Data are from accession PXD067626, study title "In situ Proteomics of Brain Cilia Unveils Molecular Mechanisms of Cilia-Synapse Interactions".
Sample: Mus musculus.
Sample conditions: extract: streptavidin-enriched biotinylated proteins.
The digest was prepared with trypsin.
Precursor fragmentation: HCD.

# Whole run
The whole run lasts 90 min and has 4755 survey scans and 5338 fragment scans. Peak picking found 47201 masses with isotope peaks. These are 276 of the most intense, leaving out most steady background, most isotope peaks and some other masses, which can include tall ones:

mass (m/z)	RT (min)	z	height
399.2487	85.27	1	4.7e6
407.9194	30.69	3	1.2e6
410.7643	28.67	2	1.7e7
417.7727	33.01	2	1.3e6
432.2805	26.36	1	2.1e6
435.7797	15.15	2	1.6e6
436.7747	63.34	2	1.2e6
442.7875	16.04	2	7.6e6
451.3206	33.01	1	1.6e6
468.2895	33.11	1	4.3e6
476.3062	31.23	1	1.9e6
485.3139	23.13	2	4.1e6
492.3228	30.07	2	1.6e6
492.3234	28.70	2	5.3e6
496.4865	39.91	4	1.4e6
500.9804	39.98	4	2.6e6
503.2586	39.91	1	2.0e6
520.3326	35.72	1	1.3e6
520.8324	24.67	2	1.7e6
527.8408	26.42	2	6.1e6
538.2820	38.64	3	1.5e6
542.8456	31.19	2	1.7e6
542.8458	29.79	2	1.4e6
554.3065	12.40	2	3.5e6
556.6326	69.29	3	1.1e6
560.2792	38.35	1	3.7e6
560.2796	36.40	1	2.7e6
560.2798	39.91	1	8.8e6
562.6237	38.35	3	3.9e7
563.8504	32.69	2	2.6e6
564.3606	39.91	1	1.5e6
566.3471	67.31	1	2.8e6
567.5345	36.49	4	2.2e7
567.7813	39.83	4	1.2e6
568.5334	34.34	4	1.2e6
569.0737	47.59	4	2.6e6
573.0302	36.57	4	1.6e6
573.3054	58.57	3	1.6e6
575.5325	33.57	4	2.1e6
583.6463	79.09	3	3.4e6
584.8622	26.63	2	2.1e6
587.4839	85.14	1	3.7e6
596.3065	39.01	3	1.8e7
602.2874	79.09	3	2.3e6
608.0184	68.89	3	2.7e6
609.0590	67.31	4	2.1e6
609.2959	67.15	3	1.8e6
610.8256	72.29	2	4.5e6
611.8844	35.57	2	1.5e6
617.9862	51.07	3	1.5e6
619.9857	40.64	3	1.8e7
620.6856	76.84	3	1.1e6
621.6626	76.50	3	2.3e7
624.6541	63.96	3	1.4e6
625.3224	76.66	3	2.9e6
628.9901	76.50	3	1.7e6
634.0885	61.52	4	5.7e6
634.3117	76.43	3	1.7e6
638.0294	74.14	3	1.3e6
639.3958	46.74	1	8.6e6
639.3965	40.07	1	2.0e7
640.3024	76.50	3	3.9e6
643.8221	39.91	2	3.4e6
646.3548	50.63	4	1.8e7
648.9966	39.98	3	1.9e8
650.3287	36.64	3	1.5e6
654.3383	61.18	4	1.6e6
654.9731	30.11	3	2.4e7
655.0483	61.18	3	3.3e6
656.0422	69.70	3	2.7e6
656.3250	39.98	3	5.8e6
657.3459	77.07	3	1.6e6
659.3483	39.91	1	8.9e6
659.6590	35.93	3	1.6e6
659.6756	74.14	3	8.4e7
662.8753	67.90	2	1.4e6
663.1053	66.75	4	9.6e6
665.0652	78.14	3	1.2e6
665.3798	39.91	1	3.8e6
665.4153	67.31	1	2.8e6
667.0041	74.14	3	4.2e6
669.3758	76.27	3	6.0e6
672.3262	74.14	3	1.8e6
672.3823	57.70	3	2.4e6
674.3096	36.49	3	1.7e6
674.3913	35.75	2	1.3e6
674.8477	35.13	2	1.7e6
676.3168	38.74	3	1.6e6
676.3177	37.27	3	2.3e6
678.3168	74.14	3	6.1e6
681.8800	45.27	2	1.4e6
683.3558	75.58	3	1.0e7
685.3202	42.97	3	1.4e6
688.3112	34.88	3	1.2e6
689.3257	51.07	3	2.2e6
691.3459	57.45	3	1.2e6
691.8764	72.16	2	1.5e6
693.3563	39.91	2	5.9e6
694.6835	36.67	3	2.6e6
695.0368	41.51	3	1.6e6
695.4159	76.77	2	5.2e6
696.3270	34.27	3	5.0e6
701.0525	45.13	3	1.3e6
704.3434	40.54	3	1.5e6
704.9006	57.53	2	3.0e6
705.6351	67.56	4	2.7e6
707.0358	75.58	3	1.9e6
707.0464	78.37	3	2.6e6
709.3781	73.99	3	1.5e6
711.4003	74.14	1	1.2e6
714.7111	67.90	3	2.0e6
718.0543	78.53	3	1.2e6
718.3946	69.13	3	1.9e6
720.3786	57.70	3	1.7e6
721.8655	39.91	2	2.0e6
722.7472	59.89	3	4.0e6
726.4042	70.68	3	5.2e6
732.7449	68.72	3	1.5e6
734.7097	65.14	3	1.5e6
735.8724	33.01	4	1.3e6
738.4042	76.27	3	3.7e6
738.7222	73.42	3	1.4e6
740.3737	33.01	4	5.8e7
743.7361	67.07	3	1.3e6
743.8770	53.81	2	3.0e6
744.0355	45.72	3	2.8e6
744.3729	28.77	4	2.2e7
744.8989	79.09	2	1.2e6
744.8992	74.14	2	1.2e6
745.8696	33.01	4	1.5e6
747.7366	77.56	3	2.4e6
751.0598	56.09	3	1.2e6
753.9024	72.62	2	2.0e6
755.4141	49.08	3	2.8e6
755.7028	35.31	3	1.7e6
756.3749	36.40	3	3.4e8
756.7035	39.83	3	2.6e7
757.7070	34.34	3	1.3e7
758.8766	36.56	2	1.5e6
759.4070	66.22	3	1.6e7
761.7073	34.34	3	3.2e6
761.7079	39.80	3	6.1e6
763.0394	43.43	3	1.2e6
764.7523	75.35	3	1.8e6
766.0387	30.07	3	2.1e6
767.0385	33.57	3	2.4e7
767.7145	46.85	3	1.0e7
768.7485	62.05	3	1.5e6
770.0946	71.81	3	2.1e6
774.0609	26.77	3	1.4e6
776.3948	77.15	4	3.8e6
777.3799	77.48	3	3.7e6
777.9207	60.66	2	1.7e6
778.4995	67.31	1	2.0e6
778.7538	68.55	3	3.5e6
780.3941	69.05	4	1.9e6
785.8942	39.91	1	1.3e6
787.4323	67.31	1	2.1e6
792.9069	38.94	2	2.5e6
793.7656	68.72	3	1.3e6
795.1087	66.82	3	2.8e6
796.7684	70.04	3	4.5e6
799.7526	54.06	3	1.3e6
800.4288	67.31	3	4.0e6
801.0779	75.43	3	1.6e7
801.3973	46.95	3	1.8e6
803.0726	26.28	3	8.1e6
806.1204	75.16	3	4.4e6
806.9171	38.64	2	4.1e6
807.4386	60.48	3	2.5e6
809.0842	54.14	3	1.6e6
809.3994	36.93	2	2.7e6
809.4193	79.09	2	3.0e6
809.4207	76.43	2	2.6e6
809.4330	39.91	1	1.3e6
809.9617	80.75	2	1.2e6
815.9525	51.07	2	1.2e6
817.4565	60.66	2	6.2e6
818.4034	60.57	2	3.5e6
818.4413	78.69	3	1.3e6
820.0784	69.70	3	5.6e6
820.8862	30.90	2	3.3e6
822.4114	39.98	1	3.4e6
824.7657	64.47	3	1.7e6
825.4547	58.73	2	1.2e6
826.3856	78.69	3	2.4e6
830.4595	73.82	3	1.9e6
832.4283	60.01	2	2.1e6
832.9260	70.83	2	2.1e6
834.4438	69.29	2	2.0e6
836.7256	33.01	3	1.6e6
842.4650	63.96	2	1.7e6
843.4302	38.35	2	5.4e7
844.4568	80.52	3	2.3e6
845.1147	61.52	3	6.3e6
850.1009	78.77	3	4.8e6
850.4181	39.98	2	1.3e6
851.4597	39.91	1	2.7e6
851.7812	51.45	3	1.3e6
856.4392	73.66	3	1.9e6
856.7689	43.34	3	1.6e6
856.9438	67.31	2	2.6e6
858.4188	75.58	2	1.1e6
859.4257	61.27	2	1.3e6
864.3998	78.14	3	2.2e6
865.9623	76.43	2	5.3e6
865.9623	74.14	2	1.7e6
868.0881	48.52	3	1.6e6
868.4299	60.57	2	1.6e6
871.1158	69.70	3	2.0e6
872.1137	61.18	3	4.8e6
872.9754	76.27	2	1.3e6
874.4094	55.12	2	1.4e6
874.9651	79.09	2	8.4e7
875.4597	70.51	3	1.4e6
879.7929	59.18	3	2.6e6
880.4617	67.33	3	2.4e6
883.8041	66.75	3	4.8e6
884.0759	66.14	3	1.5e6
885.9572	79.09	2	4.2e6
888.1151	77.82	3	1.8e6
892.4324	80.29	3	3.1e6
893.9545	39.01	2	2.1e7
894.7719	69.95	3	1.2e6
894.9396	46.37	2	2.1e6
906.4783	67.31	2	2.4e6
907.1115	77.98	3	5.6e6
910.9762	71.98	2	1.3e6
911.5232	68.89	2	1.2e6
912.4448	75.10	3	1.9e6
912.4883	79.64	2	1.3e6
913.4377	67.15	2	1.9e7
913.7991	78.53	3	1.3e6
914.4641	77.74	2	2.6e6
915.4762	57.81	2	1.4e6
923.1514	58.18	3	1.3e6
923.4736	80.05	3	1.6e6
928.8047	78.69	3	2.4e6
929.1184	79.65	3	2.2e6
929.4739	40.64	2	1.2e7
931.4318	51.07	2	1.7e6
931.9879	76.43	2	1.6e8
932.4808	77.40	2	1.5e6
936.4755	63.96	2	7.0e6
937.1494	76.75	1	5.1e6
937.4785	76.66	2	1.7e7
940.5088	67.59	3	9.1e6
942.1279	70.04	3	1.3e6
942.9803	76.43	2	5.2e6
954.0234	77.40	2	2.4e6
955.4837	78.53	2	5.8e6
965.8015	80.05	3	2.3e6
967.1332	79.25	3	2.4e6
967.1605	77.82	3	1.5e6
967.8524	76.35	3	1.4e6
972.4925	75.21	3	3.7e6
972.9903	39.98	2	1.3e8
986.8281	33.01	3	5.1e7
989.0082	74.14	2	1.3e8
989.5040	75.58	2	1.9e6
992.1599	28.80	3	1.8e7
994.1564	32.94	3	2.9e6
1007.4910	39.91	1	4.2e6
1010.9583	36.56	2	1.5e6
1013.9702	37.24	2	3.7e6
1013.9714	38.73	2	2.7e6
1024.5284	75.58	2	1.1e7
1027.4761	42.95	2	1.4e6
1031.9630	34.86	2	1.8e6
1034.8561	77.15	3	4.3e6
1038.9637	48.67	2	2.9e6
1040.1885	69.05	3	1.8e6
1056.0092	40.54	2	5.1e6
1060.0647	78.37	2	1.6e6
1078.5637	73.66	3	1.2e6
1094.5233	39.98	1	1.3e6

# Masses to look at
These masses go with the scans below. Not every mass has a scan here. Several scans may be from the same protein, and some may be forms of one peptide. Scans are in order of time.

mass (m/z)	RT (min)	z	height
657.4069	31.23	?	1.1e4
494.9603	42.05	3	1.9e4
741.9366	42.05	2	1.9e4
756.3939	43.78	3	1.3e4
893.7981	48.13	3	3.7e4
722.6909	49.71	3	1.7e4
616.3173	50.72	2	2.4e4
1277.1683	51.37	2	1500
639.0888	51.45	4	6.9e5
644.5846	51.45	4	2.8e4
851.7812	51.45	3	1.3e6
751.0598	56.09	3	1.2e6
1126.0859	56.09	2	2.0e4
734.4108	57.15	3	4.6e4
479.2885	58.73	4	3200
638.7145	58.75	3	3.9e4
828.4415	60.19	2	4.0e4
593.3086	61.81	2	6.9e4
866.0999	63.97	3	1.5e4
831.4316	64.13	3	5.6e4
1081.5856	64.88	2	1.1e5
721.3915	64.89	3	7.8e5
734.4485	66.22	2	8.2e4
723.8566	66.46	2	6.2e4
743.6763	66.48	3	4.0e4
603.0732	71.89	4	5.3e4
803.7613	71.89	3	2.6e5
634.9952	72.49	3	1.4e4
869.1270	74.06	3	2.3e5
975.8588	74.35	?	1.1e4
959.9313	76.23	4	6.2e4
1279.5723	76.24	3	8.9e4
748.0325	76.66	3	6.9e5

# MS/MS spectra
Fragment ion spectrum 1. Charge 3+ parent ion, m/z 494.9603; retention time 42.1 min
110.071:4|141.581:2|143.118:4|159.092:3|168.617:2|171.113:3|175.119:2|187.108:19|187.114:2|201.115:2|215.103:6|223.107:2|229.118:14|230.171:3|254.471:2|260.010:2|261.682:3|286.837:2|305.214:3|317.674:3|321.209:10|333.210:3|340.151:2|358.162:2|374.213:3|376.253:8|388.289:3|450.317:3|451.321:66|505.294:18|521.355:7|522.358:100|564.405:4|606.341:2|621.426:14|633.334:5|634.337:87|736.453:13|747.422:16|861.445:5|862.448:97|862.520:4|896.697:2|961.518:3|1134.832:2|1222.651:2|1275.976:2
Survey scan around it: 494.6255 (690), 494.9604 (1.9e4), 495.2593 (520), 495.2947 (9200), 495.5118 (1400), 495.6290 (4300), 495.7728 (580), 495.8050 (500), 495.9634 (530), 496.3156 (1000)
Peptide candidates:
1. (tmtpro)-AEEIDVAK(tmtpro): almost certain
From: Microtubule-associated protein 1B (Map1b, P14873)
Marked peaks:
143.12  int(VA-CO)
171.11  int(VA)
187.11  int(DV-CO)
215.10  int(DV)
229.12  int(ID)
261.68  y2^2+
305.21  intact tag
340.15  int(EID-H2O)
358.16  int(EID)
376.25  b1
451.32  y1
505.29  b2
522.36  y2
606.34  a3
621.43  y3
634.34  b3
736.45  y4
747.42  b4
862.45  b5
961.52  b6

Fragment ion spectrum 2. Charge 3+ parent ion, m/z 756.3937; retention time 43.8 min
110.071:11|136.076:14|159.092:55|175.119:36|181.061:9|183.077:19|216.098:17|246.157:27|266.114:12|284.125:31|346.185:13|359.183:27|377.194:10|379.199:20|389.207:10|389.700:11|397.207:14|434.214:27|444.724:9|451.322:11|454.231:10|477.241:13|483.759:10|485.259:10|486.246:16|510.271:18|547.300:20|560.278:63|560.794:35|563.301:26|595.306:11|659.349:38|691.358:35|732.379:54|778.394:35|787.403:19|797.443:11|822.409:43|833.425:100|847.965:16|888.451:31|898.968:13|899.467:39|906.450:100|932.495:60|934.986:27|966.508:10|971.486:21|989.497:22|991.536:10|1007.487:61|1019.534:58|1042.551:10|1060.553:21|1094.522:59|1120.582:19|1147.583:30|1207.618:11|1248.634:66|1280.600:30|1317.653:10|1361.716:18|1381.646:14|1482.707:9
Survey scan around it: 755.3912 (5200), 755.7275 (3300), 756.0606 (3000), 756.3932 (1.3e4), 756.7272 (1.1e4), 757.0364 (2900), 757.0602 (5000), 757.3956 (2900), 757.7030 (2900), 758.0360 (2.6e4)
Peptide candidates:
1. (tmtpro)-EEQSQITSQVTGQIGW(ox)R: highly likely
From: AP-2 complex subunit mu (Ap2m1, P84091)
Marked peaks:
159.09  immonium W
175.12  y1
216.10  int(QS)
359.18  y2-H2O
377.19  y2
434.21  y3
547.30  y4
563.30  b2
691.36  b3
732.38  y6
778.39  b4
833.43  y7
906.45  b5
932.50  y8
991.54  a6
1019.53  b6
1042.55  y9-H2O
1060.55  y9
1120.58  b7
1147.58  y10
1207.62  b8
1248.63  y11
1317.65  b9-H2O
1361.72  y12

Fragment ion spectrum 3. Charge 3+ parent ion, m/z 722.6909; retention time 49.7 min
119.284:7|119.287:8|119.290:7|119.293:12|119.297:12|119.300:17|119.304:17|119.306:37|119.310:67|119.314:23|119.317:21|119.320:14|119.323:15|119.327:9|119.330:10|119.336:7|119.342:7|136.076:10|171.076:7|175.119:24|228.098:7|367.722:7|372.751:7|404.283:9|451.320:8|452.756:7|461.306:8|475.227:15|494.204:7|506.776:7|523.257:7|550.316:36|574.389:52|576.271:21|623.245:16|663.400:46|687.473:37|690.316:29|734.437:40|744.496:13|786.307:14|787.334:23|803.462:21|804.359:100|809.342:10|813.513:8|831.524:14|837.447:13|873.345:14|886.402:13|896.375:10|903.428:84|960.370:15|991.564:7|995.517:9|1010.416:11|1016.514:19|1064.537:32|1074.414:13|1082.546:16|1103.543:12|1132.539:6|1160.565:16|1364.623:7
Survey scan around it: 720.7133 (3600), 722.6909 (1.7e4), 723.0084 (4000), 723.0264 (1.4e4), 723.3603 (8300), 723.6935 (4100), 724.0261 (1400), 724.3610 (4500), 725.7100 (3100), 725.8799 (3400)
Peptide candidates: none found

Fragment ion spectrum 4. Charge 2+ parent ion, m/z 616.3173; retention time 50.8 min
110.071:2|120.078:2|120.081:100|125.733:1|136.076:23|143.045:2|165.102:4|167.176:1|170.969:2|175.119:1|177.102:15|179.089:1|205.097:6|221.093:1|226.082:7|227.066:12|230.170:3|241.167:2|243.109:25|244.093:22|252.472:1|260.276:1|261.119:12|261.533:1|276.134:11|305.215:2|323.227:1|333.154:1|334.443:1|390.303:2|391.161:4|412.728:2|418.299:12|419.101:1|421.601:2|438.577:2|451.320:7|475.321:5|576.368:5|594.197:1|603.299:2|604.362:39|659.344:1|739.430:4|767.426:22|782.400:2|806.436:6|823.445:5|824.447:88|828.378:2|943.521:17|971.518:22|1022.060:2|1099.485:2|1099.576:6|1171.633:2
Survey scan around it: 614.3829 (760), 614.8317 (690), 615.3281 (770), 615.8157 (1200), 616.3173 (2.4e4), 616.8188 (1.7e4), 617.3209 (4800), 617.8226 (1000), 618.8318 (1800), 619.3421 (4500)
Peptide candidates:
1. (tmtpro)-LGEYGFQN: almost certain
From: Albumin (ALB, P02769, Bos taurus), a common contaminant
Marked peaks:
120.08  immonium F
136.08  immonium Y
177.10  int(GF-CO)
205.10  int(GF)
221.09  int(YG)
243.11  y2-H2O
244.09  y2-NH3
261.12  y2
276.13  int(FQ)
305.22  intact tag
333.15  int(GFQ)
390.30  a1
391.16  y3-NH3
418.30  b1
475.32  b2
576.37  a3
604.36  b3
739.43  a4
767.43  b4
806.44  b5-H2O
824.45  b5
943.52  a6
971.52  b6
1099.58  b7

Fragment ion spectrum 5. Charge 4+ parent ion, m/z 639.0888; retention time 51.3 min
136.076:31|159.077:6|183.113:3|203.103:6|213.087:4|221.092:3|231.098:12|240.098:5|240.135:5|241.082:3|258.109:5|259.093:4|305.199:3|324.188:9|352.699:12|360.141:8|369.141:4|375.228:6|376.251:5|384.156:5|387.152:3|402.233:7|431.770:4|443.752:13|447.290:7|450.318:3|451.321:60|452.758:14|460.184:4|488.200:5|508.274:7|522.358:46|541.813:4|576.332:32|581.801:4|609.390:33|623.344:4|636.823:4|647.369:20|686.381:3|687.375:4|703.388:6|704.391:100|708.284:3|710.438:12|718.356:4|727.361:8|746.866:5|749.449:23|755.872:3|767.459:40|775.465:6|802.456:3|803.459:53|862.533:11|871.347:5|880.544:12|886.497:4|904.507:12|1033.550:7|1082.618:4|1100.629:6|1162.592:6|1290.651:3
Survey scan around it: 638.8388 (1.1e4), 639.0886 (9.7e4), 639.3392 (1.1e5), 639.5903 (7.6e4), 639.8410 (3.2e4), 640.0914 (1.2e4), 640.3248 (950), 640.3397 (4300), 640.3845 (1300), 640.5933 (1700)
Peptide candidates:
1. (tmtpro)-AAEAGVTEEQYGYLGTSAK(tmtpro): almost certain
From: Microtubule-associated protein 1B (Map1b, P14873)
Marked peaks:
136.08  immonium Y
159.08  int(GT)
203.10  int(TE-CO)
213.09  int(TE-H2O)
221.09  int(YG)
231.10  int(TE)
240.10  int(EQ-H2O)
241.08  int(EE-H2O)
258.11  int(EQ)
259.09  int(EE)
305.20  y3^2+
360.14  int(TEE)
369.14  int(EEQ-H2O)
375.23  y5-H2O^2+
376.25  b1
384.16  int(YGY)
387.15  int(EEQ)
431.77  y6-H2O^2+
447.29  b2
451.32  y1
488.20  int(TEEQ)
522.36  y2
541.81  y8-H2O^2+
576.33  b3
609.39  y3
623.34  y9-H2O^2+
647.37  b4
686.38  b5-H2O
687.38  y10-H2O^2+
704.39  b5
710.44  y4
749.45  y5-H2O
767.46  y5
775.47  a6
803.46  b6
862.53  y6-H2O
880.54  y6
886.50  b7-H2O
904.51  b7
1033.55  b8
1082.62  y8-H2O
1100.63  y8
1162.59  b9
1290.65  b10

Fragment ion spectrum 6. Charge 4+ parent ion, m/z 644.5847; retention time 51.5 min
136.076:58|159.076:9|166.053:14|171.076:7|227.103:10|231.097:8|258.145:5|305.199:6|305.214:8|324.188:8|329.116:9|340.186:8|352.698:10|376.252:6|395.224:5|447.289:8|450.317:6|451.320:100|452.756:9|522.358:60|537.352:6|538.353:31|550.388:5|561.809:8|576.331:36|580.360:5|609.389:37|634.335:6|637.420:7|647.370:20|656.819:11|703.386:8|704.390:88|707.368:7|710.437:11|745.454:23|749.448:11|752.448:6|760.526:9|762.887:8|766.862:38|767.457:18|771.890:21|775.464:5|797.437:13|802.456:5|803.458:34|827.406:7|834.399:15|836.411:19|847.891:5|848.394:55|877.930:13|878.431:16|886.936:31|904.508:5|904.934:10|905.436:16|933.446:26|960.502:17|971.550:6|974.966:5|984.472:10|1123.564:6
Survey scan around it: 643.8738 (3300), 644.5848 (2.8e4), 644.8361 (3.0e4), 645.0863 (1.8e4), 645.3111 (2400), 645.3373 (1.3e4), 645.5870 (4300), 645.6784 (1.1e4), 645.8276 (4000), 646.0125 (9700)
Peptide candidates: unassigned

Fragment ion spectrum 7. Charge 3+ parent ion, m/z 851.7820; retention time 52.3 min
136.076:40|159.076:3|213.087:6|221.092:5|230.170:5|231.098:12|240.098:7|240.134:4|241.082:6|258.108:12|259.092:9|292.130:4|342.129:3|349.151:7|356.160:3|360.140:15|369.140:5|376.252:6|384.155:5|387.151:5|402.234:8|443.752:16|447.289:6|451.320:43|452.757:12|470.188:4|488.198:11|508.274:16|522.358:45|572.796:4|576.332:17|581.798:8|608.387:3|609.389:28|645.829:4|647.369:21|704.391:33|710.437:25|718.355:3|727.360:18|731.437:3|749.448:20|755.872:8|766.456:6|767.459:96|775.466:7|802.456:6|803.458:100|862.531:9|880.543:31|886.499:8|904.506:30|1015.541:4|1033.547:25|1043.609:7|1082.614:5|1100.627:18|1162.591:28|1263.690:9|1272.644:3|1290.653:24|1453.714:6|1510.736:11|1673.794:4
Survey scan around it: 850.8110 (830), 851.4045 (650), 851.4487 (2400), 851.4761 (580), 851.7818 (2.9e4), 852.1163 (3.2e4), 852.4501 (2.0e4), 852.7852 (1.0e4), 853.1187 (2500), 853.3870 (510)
The same neutral mass as scan 5, at another charge. Recurring here: scan 5's b10, y1, y2, y3, y4, y5, y6 and y8.
Peptide candidates:
1. (tmtpro)-AAEAGVTEEQYGYLGTSAK(tmtpro): almost certain
From: Microtubule-associated protein 1B (Map1b, P14873)
Marked peaks:
136.08  immonium Y
159.08  int(GT)
213.09  int(TE-H2O)
221.09  int(YG)
231.10  int(TE)
240.10  int(EQ-H2O)
241.08  int(EE-H2O)
258.11  int(EQ)
259.09  int(EE)
292.13  int(QY)
342.13  int(TEE-H2O)
349.15  int(QYG)
360.14  int(TEE)
369.14  int(EEQ-H2O)
376.25  b1
384.16  int(YGY)
387.15  int(EEQ)
447.29  b2
451.32  y1
488.20  int(TEEQ)
522.36  y2
576.33  b3
609.39  y3
647.37  b4
704.39  b5
710.44  y4
749.45  y5-H2O
767.46  y5
775.47  a6
803.46  b6
862.53  y6-H2O
880.54  y6
886.50  b7-H2O
904.51  b7
1015.54  b8-H2O
1033.55  b8
1043.61  y7
1082.61  y8-H2O
1100.63  y8
1162.59  b9
1263.69  y9
1272.64  b10-H2O
1290.65  b10
1453.71  b11
1510.74  b12
1673.79  b13

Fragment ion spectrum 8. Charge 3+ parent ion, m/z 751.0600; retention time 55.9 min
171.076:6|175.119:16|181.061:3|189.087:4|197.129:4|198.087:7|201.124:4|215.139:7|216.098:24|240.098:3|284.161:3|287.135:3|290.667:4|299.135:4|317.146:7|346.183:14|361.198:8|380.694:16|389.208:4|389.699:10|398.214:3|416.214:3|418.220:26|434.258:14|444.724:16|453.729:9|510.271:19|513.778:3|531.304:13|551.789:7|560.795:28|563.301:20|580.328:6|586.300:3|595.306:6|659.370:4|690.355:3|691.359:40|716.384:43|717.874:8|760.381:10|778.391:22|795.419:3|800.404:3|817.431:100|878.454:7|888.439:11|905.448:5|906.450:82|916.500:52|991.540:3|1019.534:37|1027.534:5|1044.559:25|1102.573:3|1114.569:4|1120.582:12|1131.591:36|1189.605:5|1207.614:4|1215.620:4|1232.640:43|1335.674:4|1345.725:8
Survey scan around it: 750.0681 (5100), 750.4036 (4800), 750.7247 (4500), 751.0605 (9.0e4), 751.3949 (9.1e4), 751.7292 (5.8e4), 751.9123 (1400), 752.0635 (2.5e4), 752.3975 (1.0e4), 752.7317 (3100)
Relative to scan 2, the neutral mass is about 16.00 Da lighter. The peaks in common include that scan's b2, b3, b4, b5, b6, b7, b8 and y1. Moved by the same mass: that scan's y2 to 361.20, y3 to 418.22, y4 to 531.30, y6 to 716.38, y7 to 817.43.
Peptide candidates:
1. (tmtpro)-EEQSQITSQVTGQIGWR: almost certain
From: AP-2 complex subunit mu (Ap2m1, P84091)
Marked peaks:
171.08  int(TS-H2O)
175.12  y1
189.09  int(TS)
197.13  int(IT-H2O)
198.09  int(QS-H2O)
201.12  int(VT)
215.14  int(IT)
216.10  int(QS)
287.14  int(TGQ)
299.14  int(TSQ-H2O)
317.15  int(TSQ)
361.20  y2
416.21  int(TSQV)
418.22  y3
434.26  b1
513.78  y9-H2O^2+
531.30  y4
563.30  b2
659.37  y5
691.36  b3
716.38  y6
760.38  b4-H2O
778.39  b4
800.40  y7-NH3
817.43  y7
878.45  a5
888.44  b5-H2O
906.45  b5
916.50  y8
991.54  a6
1019.53  b6
1027.53  y9-NH3
1044.56  y9
1102.57  b7-H2O
1114.57  y10-NH3
1120.58  b7
1131.59  y10
1189.61  b8-H2O
1207.61  b8
1215.62  y11-NH3
1232.64  y11
1335.67  b9
1345.73  y12

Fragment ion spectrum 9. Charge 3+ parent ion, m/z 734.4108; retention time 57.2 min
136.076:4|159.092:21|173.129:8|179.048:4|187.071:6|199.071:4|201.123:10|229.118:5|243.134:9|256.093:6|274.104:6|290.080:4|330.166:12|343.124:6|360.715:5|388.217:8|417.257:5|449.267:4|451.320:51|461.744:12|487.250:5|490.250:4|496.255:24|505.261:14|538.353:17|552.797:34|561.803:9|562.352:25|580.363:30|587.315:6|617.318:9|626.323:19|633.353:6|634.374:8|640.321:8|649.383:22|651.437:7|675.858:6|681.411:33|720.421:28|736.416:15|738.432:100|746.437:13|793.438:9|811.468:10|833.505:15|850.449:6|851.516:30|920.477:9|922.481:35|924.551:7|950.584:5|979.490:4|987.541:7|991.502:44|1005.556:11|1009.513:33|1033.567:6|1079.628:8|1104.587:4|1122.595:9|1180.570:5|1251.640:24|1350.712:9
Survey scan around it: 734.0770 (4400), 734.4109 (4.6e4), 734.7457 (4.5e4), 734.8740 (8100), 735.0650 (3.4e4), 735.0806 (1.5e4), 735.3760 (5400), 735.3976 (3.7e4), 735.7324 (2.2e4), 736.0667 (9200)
Peptide candidates:
1. (tmtpro)-GSISSGESIEVLGTEK(tmtpro): almost certain
From: Guanine nucleotide exchange protein SMCR8 (Smcr8, Q3UMB5)
Marked peaks:
173.13  int(SI-CO)
187.07  int(GE)
201.12  int(SI)
229.12  int(EV)
243.13  int(IE)
256.09  int(SGE-H2O)
274.10  int(SGE)
330.17  int(ESI)
360.72  y4-H2O^2+
417.26  y5-H2O^2+
449.27  b2
451.32  y1
562.35  b3
580.36  y2
649.38  b4
681.41  y3
720.42  y4-H2O
736.42  b5
738.43  y4
793.44  b6
833.51  y5-H2O
851.52  y5
922.48  b7
950.58  y6
991.50  b8-H2O
1009.51  b8
1079.63  y7
1104.59  b9-H2O
1122.60  b9
1251.64  b10
1350.71  b11
Further peaks fit a co-eluting peptide: (tmtpro)-ETVSEESNVLC(cam)LSK(tmtpro) [z=3] - y2 538.35, b3 634.37, y3 651.44, y4 811.47, b5 850.45, y5 924.55, b6 979.49, b8 1180.57

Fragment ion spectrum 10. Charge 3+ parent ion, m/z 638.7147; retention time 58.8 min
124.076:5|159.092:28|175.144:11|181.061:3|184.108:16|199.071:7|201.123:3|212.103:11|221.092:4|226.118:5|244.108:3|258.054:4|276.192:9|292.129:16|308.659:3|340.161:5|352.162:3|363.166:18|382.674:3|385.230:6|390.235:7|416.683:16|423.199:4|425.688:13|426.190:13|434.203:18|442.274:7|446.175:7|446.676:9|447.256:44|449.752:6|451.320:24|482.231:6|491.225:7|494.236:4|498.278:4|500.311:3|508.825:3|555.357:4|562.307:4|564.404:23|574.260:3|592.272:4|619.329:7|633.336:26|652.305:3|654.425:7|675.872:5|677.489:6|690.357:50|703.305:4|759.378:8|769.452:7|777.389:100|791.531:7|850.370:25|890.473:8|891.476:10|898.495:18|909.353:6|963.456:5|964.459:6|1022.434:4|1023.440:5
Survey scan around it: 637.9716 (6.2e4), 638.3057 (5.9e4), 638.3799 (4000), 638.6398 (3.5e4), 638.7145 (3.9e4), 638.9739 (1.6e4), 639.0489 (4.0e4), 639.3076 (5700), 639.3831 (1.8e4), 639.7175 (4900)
Peptide candidates:
1. (tmtpro)-HLVDEPQNLIK(tmtpro): almost certain
From: Albumin (ALB, P02769, Bos taurus), a common contaminant
Marked peaks:
385.23  b4^2+
442.27  b1
449.75  b5^2+
451.32  y1
498.28  b6^2+
500.31  y6-NH3^2+
508.83  y6^2+
555.36  b2
562.31  b7^2+
564.40  y2
619.33  b8^2+
654.43  b3
675.87  b9^2+
677.49  y3
769.45  b4
791.53  y4
898.50  b5

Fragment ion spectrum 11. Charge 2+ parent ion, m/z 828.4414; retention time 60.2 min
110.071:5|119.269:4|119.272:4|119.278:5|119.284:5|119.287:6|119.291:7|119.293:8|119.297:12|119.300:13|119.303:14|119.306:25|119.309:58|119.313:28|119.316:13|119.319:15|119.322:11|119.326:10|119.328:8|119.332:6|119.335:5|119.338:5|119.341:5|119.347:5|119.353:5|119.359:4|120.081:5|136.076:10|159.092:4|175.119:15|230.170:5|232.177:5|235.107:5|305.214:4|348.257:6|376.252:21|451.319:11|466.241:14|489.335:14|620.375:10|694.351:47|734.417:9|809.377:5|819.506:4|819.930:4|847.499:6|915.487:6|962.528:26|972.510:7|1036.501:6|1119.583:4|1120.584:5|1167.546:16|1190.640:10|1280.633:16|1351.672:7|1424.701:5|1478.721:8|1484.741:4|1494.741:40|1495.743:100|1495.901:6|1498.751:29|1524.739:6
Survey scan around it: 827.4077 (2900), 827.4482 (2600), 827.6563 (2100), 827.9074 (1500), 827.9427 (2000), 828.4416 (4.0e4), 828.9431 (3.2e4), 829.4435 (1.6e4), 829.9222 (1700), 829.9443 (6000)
Peptide candidates:
1. (tmtpro)-AIMNLDVEQYR: almost certain
From: Glycerol-3-phosphate dehydrogenase, mitochondrial (Gpd2, Q64521)
Marked peaks:
136.08  immonium Y
175.12  y1
305.21  intact tag
348.26  a1
376.25  b1
466.24  y3
489.34  b2
620.38  b3
694.35  y5
734.42  b4
809.38  y6
819.51  a5
819.93  p-NH3^2+
847.50  b5
962.53  b6
1036.50  y8
1167.55  y9
1190.64  b8
1280.63  y10

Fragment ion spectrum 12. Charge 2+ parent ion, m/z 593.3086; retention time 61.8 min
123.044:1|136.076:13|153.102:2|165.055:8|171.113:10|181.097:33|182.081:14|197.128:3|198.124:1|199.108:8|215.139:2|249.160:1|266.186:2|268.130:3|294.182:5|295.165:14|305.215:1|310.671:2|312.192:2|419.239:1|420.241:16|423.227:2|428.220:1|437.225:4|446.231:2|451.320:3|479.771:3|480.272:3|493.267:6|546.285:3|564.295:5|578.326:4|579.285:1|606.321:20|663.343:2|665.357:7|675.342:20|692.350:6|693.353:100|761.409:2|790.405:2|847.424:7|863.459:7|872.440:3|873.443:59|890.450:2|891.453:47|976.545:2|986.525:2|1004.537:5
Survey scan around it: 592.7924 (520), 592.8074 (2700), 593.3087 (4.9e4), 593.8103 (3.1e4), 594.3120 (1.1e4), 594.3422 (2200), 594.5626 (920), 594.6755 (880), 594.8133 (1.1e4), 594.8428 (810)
Peptide candidates:
1. (tmtpro)-DWSPTLY: almost certain
From: Glycerol-3-phosphate dehydrogenase, mitochondrial (Gpd2, Q64521)
Marked peaks:
136.08  immonium Y
171.11  int(PT-CO)
181.10  int(PT-H2O)
182.08  y1
197.13  int(TL-H2O)
199.11  int(PT)
215.14  int(TL)
294.18  int(PTL-H2O)
295.17  y2
305.22  intact tag
312.19  int(PTL)
420.24  b1
493.27  y4
578.33  a2
606.32  b2
665.36  a3
675.34  b3-H2O
693.35  b3
790.41  b4
863.46  a5
873.44  b5-H2O
891.45  b5
976.55  a6
986.53  b6-H2O
1004.54  b6

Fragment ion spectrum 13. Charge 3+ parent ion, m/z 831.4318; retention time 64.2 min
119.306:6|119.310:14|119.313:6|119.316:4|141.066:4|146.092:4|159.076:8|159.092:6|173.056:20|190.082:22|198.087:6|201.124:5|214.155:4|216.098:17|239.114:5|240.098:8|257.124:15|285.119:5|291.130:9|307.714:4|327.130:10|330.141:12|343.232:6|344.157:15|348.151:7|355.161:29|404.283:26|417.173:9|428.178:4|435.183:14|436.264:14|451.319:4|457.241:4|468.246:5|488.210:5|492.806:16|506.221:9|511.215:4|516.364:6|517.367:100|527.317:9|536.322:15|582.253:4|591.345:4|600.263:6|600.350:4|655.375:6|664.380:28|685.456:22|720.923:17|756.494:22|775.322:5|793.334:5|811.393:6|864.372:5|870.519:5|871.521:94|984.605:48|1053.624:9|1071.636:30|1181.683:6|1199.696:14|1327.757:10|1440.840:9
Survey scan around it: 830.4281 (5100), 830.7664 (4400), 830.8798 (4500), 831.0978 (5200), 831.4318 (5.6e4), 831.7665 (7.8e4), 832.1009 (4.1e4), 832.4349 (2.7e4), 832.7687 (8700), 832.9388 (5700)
Peptide candidates:
1. (tmtpro)-VIPAADLSQQISTAGTEASGTGN: almost certain
From: Glycogen phosphorylase, brain form (Pygb, Q8CI94)
Marked peaks:
141.07  int(GT-H2O)
159.08  int(GT)
173.06  y2-NH3
190.08  y2
198.09  int(SQ-H2O)
201.12  int(LS)
216.10  int(SQ)
257.12  int(QQ)
291.13  y3
330.14  y4-H2O
344.16  int(SQQ)
348.15  y4
355.16  int(PAAD)
404.28  b1
417.17  y5-H2O
435.18  y5
457.24  int(LSQQ)
468.25  int(PAADL)
488.21  y6-H2O
506.22  y6
517.37  b2
685.46  b4
756.49  b5
775.32  y9-H2O
793.33  y9
864.37  y10
871.52  b6
984.61  b7
1053.62  b8-H2O
1071.64  b8
1181.68  b9-H2O
1199.70  b9
1327.76  b10
1440.84  b11

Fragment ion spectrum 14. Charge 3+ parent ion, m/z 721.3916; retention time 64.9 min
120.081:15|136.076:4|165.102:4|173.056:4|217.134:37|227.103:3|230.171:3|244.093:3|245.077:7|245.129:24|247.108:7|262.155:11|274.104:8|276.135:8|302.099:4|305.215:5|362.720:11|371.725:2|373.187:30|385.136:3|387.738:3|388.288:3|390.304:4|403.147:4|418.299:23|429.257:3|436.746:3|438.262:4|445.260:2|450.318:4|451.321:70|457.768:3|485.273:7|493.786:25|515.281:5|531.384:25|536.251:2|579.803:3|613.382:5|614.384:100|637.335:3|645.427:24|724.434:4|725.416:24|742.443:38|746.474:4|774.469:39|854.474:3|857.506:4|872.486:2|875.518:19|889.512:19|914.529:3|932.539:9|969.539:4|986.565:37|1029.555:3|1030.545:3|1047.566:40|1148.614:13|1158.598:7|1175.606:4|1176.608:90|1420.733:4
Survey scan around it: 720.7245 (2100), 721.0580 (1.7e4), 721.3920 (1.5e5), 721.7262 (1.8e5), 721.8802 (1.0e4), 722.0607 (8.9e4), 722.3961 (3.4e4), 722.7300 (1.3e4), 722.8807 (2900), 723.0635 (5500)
Peptide candidates:
1. (tmtpro)-LLNETGDEPFQYK(tmtpro): almost certain
From: Glutamine synthetase (Glul, P15105)
Marked peaks:
120.08  immonium F
136.08  immonium Y
173.06  int(GD)
217.13  int(PF-CO)
227.10  int(EP)
244.09  int(NE)
245.08  int(DE)
245.13  int(PF)
274.10  int(TGD)
276.14  int(FQ)
302.10  int(GDE)
305.22  intact tag
371.73  y3^2+
373.19  int(PFQ)
390.30  a1
403.15  int(ETGD)
418.30  b1
436.75  y4-NH3^2+
445.26  y4^2+
451.32  y1
485.27  y5-NH3^2+
493.79  y5^2+
531.38  b2
536.25  int(PFQY)
614.38  y2
645.43  b3
724.43  y3-H2O
725.42  y3-NH3
742.44  y3
746.47  a4
774.47  b4
857.51  b5-H2O
872.49  y4-NH3
875.52  b5
889.51  y4
914.53  b6-H2O
932.54  b6
969.54  y5-NH3
986.57  y5
1029.56  b7-H2O
1030.55  b7-NH3
1047.57  b7
1148.61  a8
1158.60  b8-H2O
1176.61  b8
1420.73  b10

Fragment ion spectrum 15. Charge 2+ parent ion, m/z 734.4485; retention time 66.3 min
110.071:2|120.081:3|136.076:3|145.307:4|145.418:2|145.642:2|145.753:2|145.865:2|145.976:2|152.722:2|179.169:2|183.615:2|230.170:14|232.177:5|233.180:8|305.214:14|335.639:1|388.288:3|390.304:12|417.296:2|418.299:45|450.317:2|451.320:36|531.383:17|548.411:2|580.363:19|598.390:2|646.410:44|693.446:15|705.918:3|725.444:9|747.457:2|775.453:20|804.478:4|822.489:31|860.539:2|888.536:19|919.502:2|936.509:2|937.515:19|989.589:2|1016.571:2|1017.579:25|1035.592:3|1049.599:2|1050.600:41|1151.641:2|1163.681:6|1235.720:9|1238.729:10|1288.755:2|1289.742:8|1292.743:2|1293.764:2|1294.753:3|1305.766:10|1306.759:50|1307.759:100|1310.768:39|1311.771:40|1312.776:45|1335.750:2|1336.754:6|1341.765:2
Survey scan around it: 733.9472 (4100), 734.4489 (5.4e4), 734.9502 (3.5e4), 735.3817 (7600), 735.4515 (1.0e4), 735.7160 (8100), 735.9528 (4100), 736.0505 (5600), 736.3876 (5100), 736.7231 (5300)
Peptide candidates:
1. (tmtpro)-LLDEIEK(tmtpro): more likely than not
2. (tmtpro)-ILDELEK(tmtpro): less likely
3. (tmtpro)-LLDELEK(tmtpro): less likely
The I/L forms fit the peaks equally well.
From: Utrophin (Utrn, E9Q6R7) (or a close relative)
Marked peaks for the first candidate:
305.21  intact tag
390.30  a1
418.30  b1
451.32  y1
531.38  b2
580.36  y2
646.41  b3
693.45  y3
725.44  p-H2O^2+
747.46  a4
775.45  b4
804.48  y4-H2O
822.49  y4
860.54  a5
888.54  b5
919.50  y5-H2O
937.52  y5
989.59  a6
1017.58  b6
1050.60  y6

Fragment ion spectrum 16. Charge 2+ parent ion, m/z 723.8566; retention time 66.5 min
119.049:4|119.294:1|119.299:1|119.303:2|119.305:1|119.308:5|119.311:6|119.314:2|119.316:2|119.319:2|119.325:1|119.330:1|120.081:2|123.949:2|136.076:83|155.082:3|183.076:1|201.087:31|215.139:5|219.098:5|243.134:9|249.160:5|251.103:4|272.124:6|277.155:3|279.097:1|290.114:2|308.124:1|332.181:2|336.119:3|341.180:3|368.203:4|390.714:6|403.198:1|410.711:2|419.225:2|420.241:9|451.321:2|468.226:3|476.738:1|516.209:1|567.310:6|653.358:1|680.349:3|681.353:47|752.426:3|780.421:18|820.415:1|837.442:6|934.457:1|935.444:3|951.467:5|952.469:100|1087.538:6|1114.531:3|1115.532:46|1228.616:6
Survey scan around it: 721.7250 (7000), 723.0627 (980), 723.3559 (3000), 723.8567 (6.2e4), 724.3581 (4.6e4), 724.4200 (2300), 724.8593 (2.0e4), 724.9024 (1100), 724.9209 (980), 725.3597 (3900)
Peptide candidates:
1. (tmtpro)-DFNVGDYIEA: almost certain
From: Glycogen phosphorylase, brain form (Pygb, Q8CI94)
Marked peaks:
120.08  immonium F
136.08  immonium Y
201.09  y2-H2O
215.14  int(IE-CO)
219.10  y2
243.13  int(IE)
249.16  int(YI-CO)
251.10  int(DY-CO)
272.12  int(VGD)
277.16  int(YI)
279.10  int(DY)
332.18  y3
336.12  int(GDY)
420.24  b1
567.31  b2
653.36  a3
681.35  b3
752.43  a4
780.42  b4
820.42  b5-NH3
837.44  b5
934.46  b6-H2O
935.44  b6-NH3
952.47  b6
1087.54  a7
1115.53  b7
1228.62  b8

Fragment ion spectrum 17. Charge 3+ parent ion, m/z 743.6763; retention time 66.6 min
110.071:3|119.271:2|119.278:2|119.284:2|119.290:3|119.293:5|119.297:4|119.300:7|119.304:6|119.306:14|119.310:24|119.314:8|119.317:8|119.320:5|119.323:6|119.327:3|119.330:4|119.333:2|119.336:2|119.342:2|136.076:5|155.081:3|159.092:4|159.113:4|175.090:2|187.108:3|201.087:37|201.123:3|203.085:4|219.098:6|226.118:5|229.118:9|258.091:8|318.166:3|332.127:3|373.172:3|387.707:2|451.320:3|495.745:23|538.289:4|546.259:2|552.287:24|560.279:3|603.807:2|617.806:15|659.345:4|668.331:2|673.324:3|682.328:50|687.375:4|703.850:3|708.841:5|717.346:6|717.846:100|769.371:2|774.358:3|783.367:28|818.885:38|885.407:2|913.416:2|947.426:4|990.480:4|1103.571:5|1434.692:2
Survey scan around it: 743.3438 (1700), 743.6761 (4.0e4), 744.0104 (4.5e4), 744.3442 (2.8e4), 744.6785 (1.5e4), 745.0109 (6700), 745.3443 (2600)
Peptide candidates:
1. (tmtpro)-ASSHSTDLMEAMAMGSVEA: almost certain
From: Isoform M1 of Pyruvate kinase PKM (Pkm, P52480-2)
Marked peaks:
110.07  immonium H
159.11  int(SV-CO)
175.09  int(AM-CO)
187.11  int(SV)
201.09  y2-H2O
201.12  int(DL-CO)
203.09  int(AM)
219.10  y2
229.12  int(DL)
318.17  y3
332.13  int(MEA)
373.17  int(GSVE)
387.71  b5^2+
495.75  b7^2+
552.29  b8^2+
617.81  b9^2+
673.32  b10-H2O^2+
682.33  b10^2+
687.38  b4
708.84  b11-H2O^2+
717.85  b11^2+
774.36  b12-H2O^2+
783.37  b12^2+
818.89  b13^2+
947.43  b16-H2O^2+
990.48  b7
1103.57  b8
1434.69  b11

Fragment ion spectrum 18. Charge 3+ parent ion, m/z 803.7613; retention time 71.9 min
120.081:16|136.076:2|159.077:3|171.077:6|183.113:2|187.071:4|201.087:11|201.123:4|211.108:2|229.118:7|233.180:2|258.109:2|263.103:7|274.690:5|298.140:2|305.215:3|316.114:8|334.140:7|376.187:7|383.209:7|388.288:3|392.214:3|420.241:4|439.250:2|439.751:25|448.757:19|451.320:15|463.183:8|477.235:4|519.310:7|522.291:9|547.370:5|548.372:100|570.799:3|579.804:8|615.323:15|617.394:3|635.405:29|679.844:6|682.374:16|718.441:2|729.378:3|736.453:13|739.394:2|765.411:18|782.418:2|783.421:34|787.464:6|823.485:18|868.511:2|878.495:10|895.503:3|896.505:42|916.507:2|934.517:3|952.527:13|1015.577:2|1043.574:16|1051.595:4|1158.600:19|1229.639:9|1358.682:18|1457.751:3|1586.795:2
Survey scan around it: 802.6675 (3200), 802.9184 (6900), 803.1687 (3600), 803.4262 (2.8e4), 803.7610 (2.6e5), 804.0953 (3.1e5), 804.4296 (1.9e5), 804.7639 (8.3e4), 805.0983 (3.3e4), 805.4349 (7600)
Peptide candidates:
1. (tmtpro)-DVYTIFDAEVESTSPK(tmtpro): almost certain
From: Exocyst complex component 6B (Exoc6b, A6H5Z3)
Marked peaks:
120.08  immonium F
136.08  immonium Y
159.08  int(DA-CO)
187.07  int(DA)
201.09  int(AE)
201.12  int(EV-CO)
211.11  int(EV-H2O)
229.12  int(EV)
263.10  int(FD)
274.69  y2^2+
305.22  intact tag
316.11  int(DAE)
334.14  int(FDA)
376.19  int(IFD)
420.24  b1
451.32  y1
463.18  int(FDAE)
477.24  int(TIFD)
519.31  b2
548.37  y2
617.39  y3-H2O
635.41  y3
682.37  b3
718.44  y4-H2O
736.45  y4
765.41  b4-H2O
783.42  b4
823.49  y5
868.51  a5
878.50  b5-H2O
896.51  b5
934.52  y6-H2O
952.53  y6
1015.58  a6
1043.57  b6
1051.60  y7
1158.60  b7
1229.64  b8
1358.68  b9
1457.75  b10
1586.80  b11

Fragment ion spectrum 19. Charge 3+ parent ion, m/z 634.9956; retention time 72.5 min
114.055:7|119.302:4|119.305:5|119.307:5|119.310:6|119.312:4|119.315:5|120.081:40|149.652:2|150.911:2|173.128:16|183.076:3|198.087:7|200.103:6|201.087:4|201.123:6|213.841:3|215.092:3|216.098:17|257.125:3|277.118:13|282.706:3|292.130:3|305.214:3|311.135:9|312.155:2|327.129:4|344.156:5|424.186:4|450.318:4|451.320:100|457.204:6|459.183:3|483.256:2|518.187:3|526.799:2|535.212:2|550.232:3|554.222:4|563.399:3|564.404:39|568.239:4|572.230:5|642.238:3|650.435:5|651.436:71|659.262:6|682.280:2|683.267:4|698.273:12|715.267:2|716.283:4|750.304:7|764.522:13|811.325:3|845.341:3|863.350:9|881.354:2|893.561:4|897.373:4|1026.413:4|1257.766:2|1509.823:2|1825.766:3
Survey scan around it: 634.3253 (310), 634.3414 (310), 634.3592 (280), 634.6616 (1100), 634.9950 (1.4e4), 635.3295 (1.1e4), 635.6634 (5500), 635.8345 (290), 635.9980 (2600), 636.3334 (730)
Peptide candidates:
1. (ac)-ASQQDSGFFEISIK(tmtpro): almost certain
From: Protein furry homolog (Fry, E9Q8I9)
Marked peaks:
114.06  b1
120.08  immonium F
173.13  int(IS-CO)
183.08  b2-H2O
198.09  int(SQ-H2O)
201.09  b2
201.12  int(IS)
216.10  int(SQ)
257.13  int(QQ)
277.12  int(FE)
282.71  y2^2+
292.13  int(SGF)
305.21  intact tag
311.14  b3-H2O
344.16  int(SQQ)
424.19  int(FFE)
451.32  y1
457.20  b4
459.18  int(SQQD)
554.22  b5-H2O
564.40  y2
572.23  b5
642.24  b6-NH3
651.44  y3
659.26  b6
698.27  b7-H2O
716.28  b7
764.52  y4
845.34  b8-H2O
863.35  b8
893.56  y5

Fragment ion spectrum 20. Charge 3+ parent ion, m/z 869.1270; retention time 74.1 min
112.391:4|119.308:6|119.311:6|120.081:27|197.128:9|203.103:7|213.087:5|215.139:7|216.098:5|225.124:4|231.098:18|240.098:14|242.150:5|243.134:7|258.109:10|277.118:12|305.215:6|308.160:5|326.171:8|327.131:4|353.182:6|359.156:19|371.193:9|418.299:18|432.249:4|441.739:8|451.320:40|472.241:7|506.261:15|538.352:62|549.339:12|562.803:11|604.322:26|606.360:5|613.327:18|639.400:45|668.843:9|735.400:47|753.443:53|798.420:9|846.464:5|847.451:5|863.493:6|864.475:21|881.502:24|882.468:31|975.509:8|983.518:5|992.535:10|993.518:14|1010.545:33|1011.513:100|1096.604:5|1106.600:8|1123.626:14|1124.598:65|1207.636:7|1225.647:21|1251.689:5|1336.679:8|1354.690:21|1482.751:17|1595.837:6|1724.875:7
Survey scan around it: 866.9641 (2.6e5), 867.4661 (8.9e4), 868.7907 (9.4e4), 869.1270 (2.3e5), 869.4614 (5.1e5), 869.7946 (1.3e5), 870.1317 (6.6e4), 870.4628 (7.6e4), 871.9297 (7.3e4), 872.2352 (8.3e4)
Peptide candidates:
1. (tmtpro)-IMGEFEITEQLEQNTSK(tmtpro): almost certain
From: Protein OSCP1 (Oscp1, Q8BHW2)
Marked peaks:
120.08  immonium F
197.13  int(IT-H2O)
203.10  int(TE-CO)
213.09  int(TE-H2O)
215.14  int(IT)
216.10  int(NT)
225.12  int(EI-H2O)
231.10  int(TE)
240.10  int(EQ-H2O)
242.15  int(QL)
243.13  int(EI)
258.11  int(EQ)
277.12  int(EF)
305.22  intact tag
353.18  int(EQL-H2O)
359.16  int(TEQ)
371.19  int(EQL)
418.30  b1
432.25  y5-H2O^2+
451.32  y1
472.24  int(ITEQ)
538.35  y2
549.34  b2
606.36  b3
639.40  y3
735.40  b4
753.44  y4
863.49  y5-H2O
881.50  y5
882.47  b5
983.52  a6
992.54  y6-H2O
1010.55  y6
1011.51  b6
1096.60  a7
1123.63  y7
1124.60  b7
1207.64  b8-H2O
1225.65  b8
1251.69  y8
1336.68  b9-H2O
1354.69  b9
1482.75  b10
1595.84  b11
1724.88  b12

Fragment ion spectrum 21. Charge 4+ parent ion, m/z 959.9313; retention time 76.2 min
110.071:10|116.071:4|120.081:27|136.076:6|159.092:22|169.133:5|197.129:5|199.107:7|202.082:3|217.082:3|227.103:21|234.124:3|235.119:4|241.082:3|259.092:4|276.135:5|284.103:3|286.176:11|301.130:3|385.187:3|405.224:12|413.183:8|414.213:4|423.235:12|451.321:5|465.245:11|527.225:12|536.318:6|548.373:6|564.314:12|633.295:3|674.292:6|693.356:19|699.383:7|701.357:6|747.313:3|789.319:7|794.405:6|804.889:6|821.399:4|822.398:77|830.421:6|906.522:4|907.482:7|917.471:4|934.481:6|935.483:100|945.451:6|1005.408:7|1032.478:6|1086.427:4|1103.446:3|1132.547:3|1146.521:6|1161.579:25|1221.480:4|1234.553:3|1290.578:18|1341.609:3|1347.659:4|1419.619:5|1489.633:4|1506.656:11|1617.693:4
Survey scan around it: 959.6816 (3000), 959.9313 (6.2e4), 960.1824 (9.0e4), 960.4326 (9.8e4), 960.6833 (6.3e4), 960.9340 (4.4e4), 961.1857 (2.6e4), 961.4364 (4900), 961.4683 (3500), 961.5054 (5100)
Peptide candidates:
1. (tmtpro)-C(cam)VEELPEWNFDGSSTFQSEGSNSDMYLHPVA: almost certain
From: Glutamine synthetase (Glul, P15105)
Marked peaks:
110.07  immonium H
120.08  immonium F
136.08  immonium Y
159.09  immonium W
169.13  int(PV-CO)
197.13  int(PV)
199.11  int(PE-CO)
202.08  int(SN)
217.08  int(SE)
227.10  int(PE)
235.12  int(HP)
241.08  int(EE-H2O)
259.09  int(EE)
276.14  int(FQ)
286.18  y3
301.13  int(WN)
405.22  y4-H2O
413.18  int(PEW)
414.21  int(YLH)
423.24  y4
465.25  b1
527.23  int(PEWN)
536.32  y5
564.31  b2
674.29  int(PEWNF)
693.36  b3
699.38  y6
789.32  int(PEWNFD)
794.41  a4
822.40  b4
830.42  y7
917.47  b5-H2O
935.48  b5
945.45  y8
1032.48  y9
1146.52  y10
1161.58  b7
1290.58  y12
1347.66  b8
1419.62  y13
1489.63  y14-NH3
1506.66  y14
1617.69  y15-NH3

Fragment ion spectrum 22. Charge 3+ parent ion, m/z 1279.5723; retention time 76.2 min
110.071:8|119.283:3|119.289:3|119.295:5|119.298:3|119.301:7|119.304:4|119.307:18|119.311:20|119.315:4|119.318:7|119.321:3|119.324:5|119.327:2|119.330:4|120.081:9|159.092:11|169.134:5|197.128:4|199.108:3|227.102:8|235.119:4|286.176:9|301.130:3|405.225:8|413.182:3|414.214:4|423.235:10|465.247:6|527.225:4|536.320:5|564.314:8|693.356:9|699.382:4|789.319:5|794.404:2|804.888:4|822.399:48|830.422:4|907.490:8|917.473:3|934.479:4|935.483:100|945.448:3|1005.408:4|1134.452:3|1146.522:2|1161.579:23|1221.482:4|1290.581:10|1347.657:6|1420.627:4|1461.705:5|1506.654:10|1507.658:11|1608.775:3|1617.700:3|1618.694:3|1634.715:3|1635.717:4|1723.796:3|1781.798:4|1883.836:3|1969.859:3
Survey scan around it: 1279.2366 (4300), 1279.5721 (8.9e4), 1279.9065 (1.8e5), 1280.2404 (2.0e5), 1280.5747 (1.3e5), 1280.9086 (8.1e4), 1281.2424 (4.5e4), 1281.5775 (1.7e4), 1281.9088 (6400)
Same neutral mass as scan 21, at another charge and at about the same time. The peaks in common include scan 21's y4, y5, y6, y7, y8, y10, y12 and y14.
Peptide candidates:
1. (tmtpro)-C(cam)VEELPEWNFDGSSTFQSEGSNSDMYLHPVA: almost certain
From: Glutamine synthetase (Glul, P15105)
Marked peaks:
110.07  immonium H
120.08  immonium F
159.09  immonium W
169.13  int(PV-CO)
197.13  int(PV)
199.11  int(PE-CO)
227.10  int(PE)
235.12  int(HP)
286.18  y3
301.13  int(WN)
405.23  y4-H2O
413.18  int(PEW)
414.21  int(YLH)
423.24  y4
465.25  b1
527.23  int(PEWN)
536.32  y5
564.31  b2
693.36  b3
699.38  y6
789.32  int(PEWNFD)
794.40  a4
822.40  b4
830.42  y7
907.49  a5
917.47  b5-H2O
935.48  b5
945.45  y8
1146.52  y10
1161.58  b7
1290.58  y12
1347.66  b8
1461.71  b9
1506.65  y14
1507.66  y14 13C
1608.78  b10
1634.72  y15
1635.72  y15 13C
1723.80  b11
1969.86  y18

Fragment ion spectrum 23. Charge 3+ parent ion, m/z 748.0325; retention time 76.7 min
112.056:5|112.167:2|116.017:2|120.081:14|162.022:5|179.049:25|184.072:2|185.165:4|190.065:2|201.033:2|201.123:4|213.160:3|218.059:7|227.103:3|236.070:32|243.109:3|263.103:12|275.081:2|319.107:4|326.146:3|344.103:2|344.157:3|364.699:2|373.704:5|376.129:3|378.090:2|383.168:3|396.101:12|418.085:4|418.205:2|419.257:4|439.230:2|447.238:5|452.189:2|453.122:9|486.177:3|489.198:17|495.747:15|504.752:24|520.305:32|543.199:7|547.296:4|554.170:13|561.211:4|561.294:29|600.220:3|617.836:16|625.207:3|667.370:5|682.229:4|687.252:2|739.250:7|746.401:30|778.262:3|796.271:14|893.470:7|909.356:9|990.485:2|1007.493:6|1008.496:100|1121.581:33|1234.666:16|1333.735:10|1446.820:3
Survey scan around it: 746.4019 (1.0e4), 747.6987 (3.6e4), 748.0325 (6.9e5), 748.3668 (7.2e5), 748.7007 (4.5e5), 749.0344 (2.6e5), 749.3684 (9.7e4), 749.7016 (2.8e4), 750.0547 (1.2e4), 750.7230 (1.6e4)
Peptide candidates:
1. (tmtpro)-NTPEFDILVIGGGATGC(cam)GC(cam): almost certain
From: Glycerol-3-phosphate dehydrogenase, mitochondrial (Gpd2, Q64521)
Marked peaks:
120.08  immonium F
179.05  y1
185.17  int(LV-CO)
213.16  int(LV)
218.06  y2-H2O
227.10  int(PE)
236.07  y2
243.11  int(GGGA)
263.10  int(FD)
275.08  int(GC(cam)G)
319.11  int(TGC(cam))
376.13  int(TGC(cam)G)
378.09  y3-H2O
396.10  y3
419.26  b1
453.12  y4
489.20  int(PEFD)
520.31  b2
554.17  y5
625.21  y6
682.23  y7
739.25  y8
746.40  b4
778.26  y9-H2O
796.27  y9
893.47  b5
909.36  y10
990.49  b6-H2O
1008.50  b6
1121.58  b7
1234.67  b8
1333.74  b9
1446.82  b10

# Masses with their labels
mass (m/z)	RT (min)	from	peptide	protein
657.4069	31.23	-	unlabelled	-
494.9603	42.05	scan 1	(tmtpro)-AEEIDVAK(tmtpro)	Map1b
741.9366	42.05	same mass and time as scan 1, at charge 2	(tmtpro)-AEEIDVAK(tmtpro)	Map1b
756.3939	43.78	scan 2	(tmtpro)-EEQSQITSQVTGQIGW(ox)R	Ap2m1
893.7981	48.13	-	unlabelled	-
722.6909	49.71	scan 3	unlabelled	-
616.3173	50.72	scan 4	(tmtpro)-LGEYGFQN	ALB of Bos taurus, a contaminant
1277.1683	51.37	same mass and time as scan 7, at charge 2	(tmtpro)-AAEAGVTEEQYGYLGTSAK(tmtpro)	Map1b
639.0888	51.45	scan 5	(tmtpro)-AAEAGVTEEQYGYLGTSAK(tmtpro)	Map1b
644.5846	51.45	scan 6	unlabelled	-
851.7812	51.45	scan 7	(tmtpro)-AAEAGVTEEQYGYLGTSAK(tmtpro)	Map1b
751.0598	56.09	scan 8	(tmtpro)-EEQSQITSQVTGQIGWR	Ap2m1
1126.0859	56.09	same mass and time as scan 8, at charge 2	(tmtpro)-EEQSQITSQVTGQIGWR	Ap2m1
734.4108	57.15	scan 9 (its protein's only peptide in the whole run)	(tmtpro)-GSISSGESIEVLGTEK(tmtpro)	Smcr8 (rests on one peptide)
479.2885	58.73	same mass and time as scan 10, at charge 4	(tmtpro)-HLVDEPQNLIK(tmtpro)	ALB of Bos taurus, a contaminant
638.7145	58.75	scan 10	(tmtpro)-HLVDEPQNLIK(tmtpro)	ALB of Bos taurus, a contaminant
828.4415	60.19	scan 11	(tmtpro)-AIMNLDVEQYR	Gpd2
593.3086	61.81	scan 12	(tmtpro)-DWSPTLY	Gpd2
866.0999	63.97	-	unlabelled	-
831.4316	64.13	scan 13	(tmtpro)-VIPAADLSQQISTAGTEASGTGN	Pygb
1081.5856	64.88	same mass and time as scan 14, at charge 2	(tmtpro)-LLNETGDEPFQYK(tmtpro)	Glul
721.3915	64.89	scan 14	(tmtpro)-LLNETGDEPFQYK(tmtpro)	Glul
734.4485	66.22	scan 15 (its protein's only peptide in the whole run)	(tmtpro)-LLDEIEK(tmtpro) (I or L uncertain)	Utrn (or a close relative) (rests on one peptide)
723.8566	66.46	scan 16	(tmtpro)-DFNVGDYIEA	Pygb
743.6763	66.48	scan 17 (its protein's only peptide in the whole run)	(tmtpro)-ASSHSTDLMEAMAMGSVEA	Pkm (rests on one peptide)
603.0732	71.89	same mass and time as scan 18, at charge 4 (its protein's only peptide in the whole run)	(tmtpro)-DVYTIFDAEVESTSPK(tmtpro)	Exoc6b (rests on one peptide)
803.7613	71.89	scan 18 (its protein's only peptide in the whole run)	(tmtpro)-DVYTIFDAEVESTSPK(tmtpro)	Exoc6b (rests on one peptide)
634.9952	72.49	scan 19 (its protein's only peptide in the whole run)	(ac)-ASQQDSGFFEISIK(tmtpro)	Fry (rests on one peptide)
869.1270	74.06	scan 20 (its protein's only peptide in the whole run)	(tmtpro)-IMGEFEITEQLEQNTSK(tmtpro)	Oscp1 (rests on one peptide)
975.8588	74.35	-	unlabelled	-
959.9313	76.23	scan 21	(tmtpro)-C(cam)VEELPEWNFDGSSTFQSEGSNSDMYLHPVA	Glul
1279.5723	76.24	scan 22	(tmtpro)-C(cam)VEELPEWNFDGSSTFQSEGSNSDMYLHPVA	Glul
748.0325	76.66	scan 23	(tmtpro)-NTPEFDILVIGGGATGC(cam)GC(cam)	Gpd2

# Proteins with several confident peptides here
- Scans 1, 5 and 7: 2 peptides of Microtubule-associated protein 1B (Map1b, P14873). These scans cover residues 842-849 and 1049-1067 of its 2464 residues.
- Scans 4 and 10: 2 peptides of Albumin (ALB, P02769, Bos taurus), a common contaminant. These scans cover residues 402-412 and 421-428 of its 607 residues.
- Scans 11, 12 and 23: 3 peptides of Glycerol-3-phosphate dehydrogenase, mitochondrial (Gpd2, Q64521). These scans cover residues 66-84, 125-135 and 474-480 of its 727 residues.
- Scans 13 and 16: 2 peptides of Glycogen phosphorylase, brain form (Pygb, Q8CI94). These scans cover residues 257-266 and 657-679 of its 843 residues.
- Scans 14, 21 and 22: 2 peptides of Glutamine synthetase (Glul, P15105). These scans cover residues 53-83 and 360-372 of its 373 residues.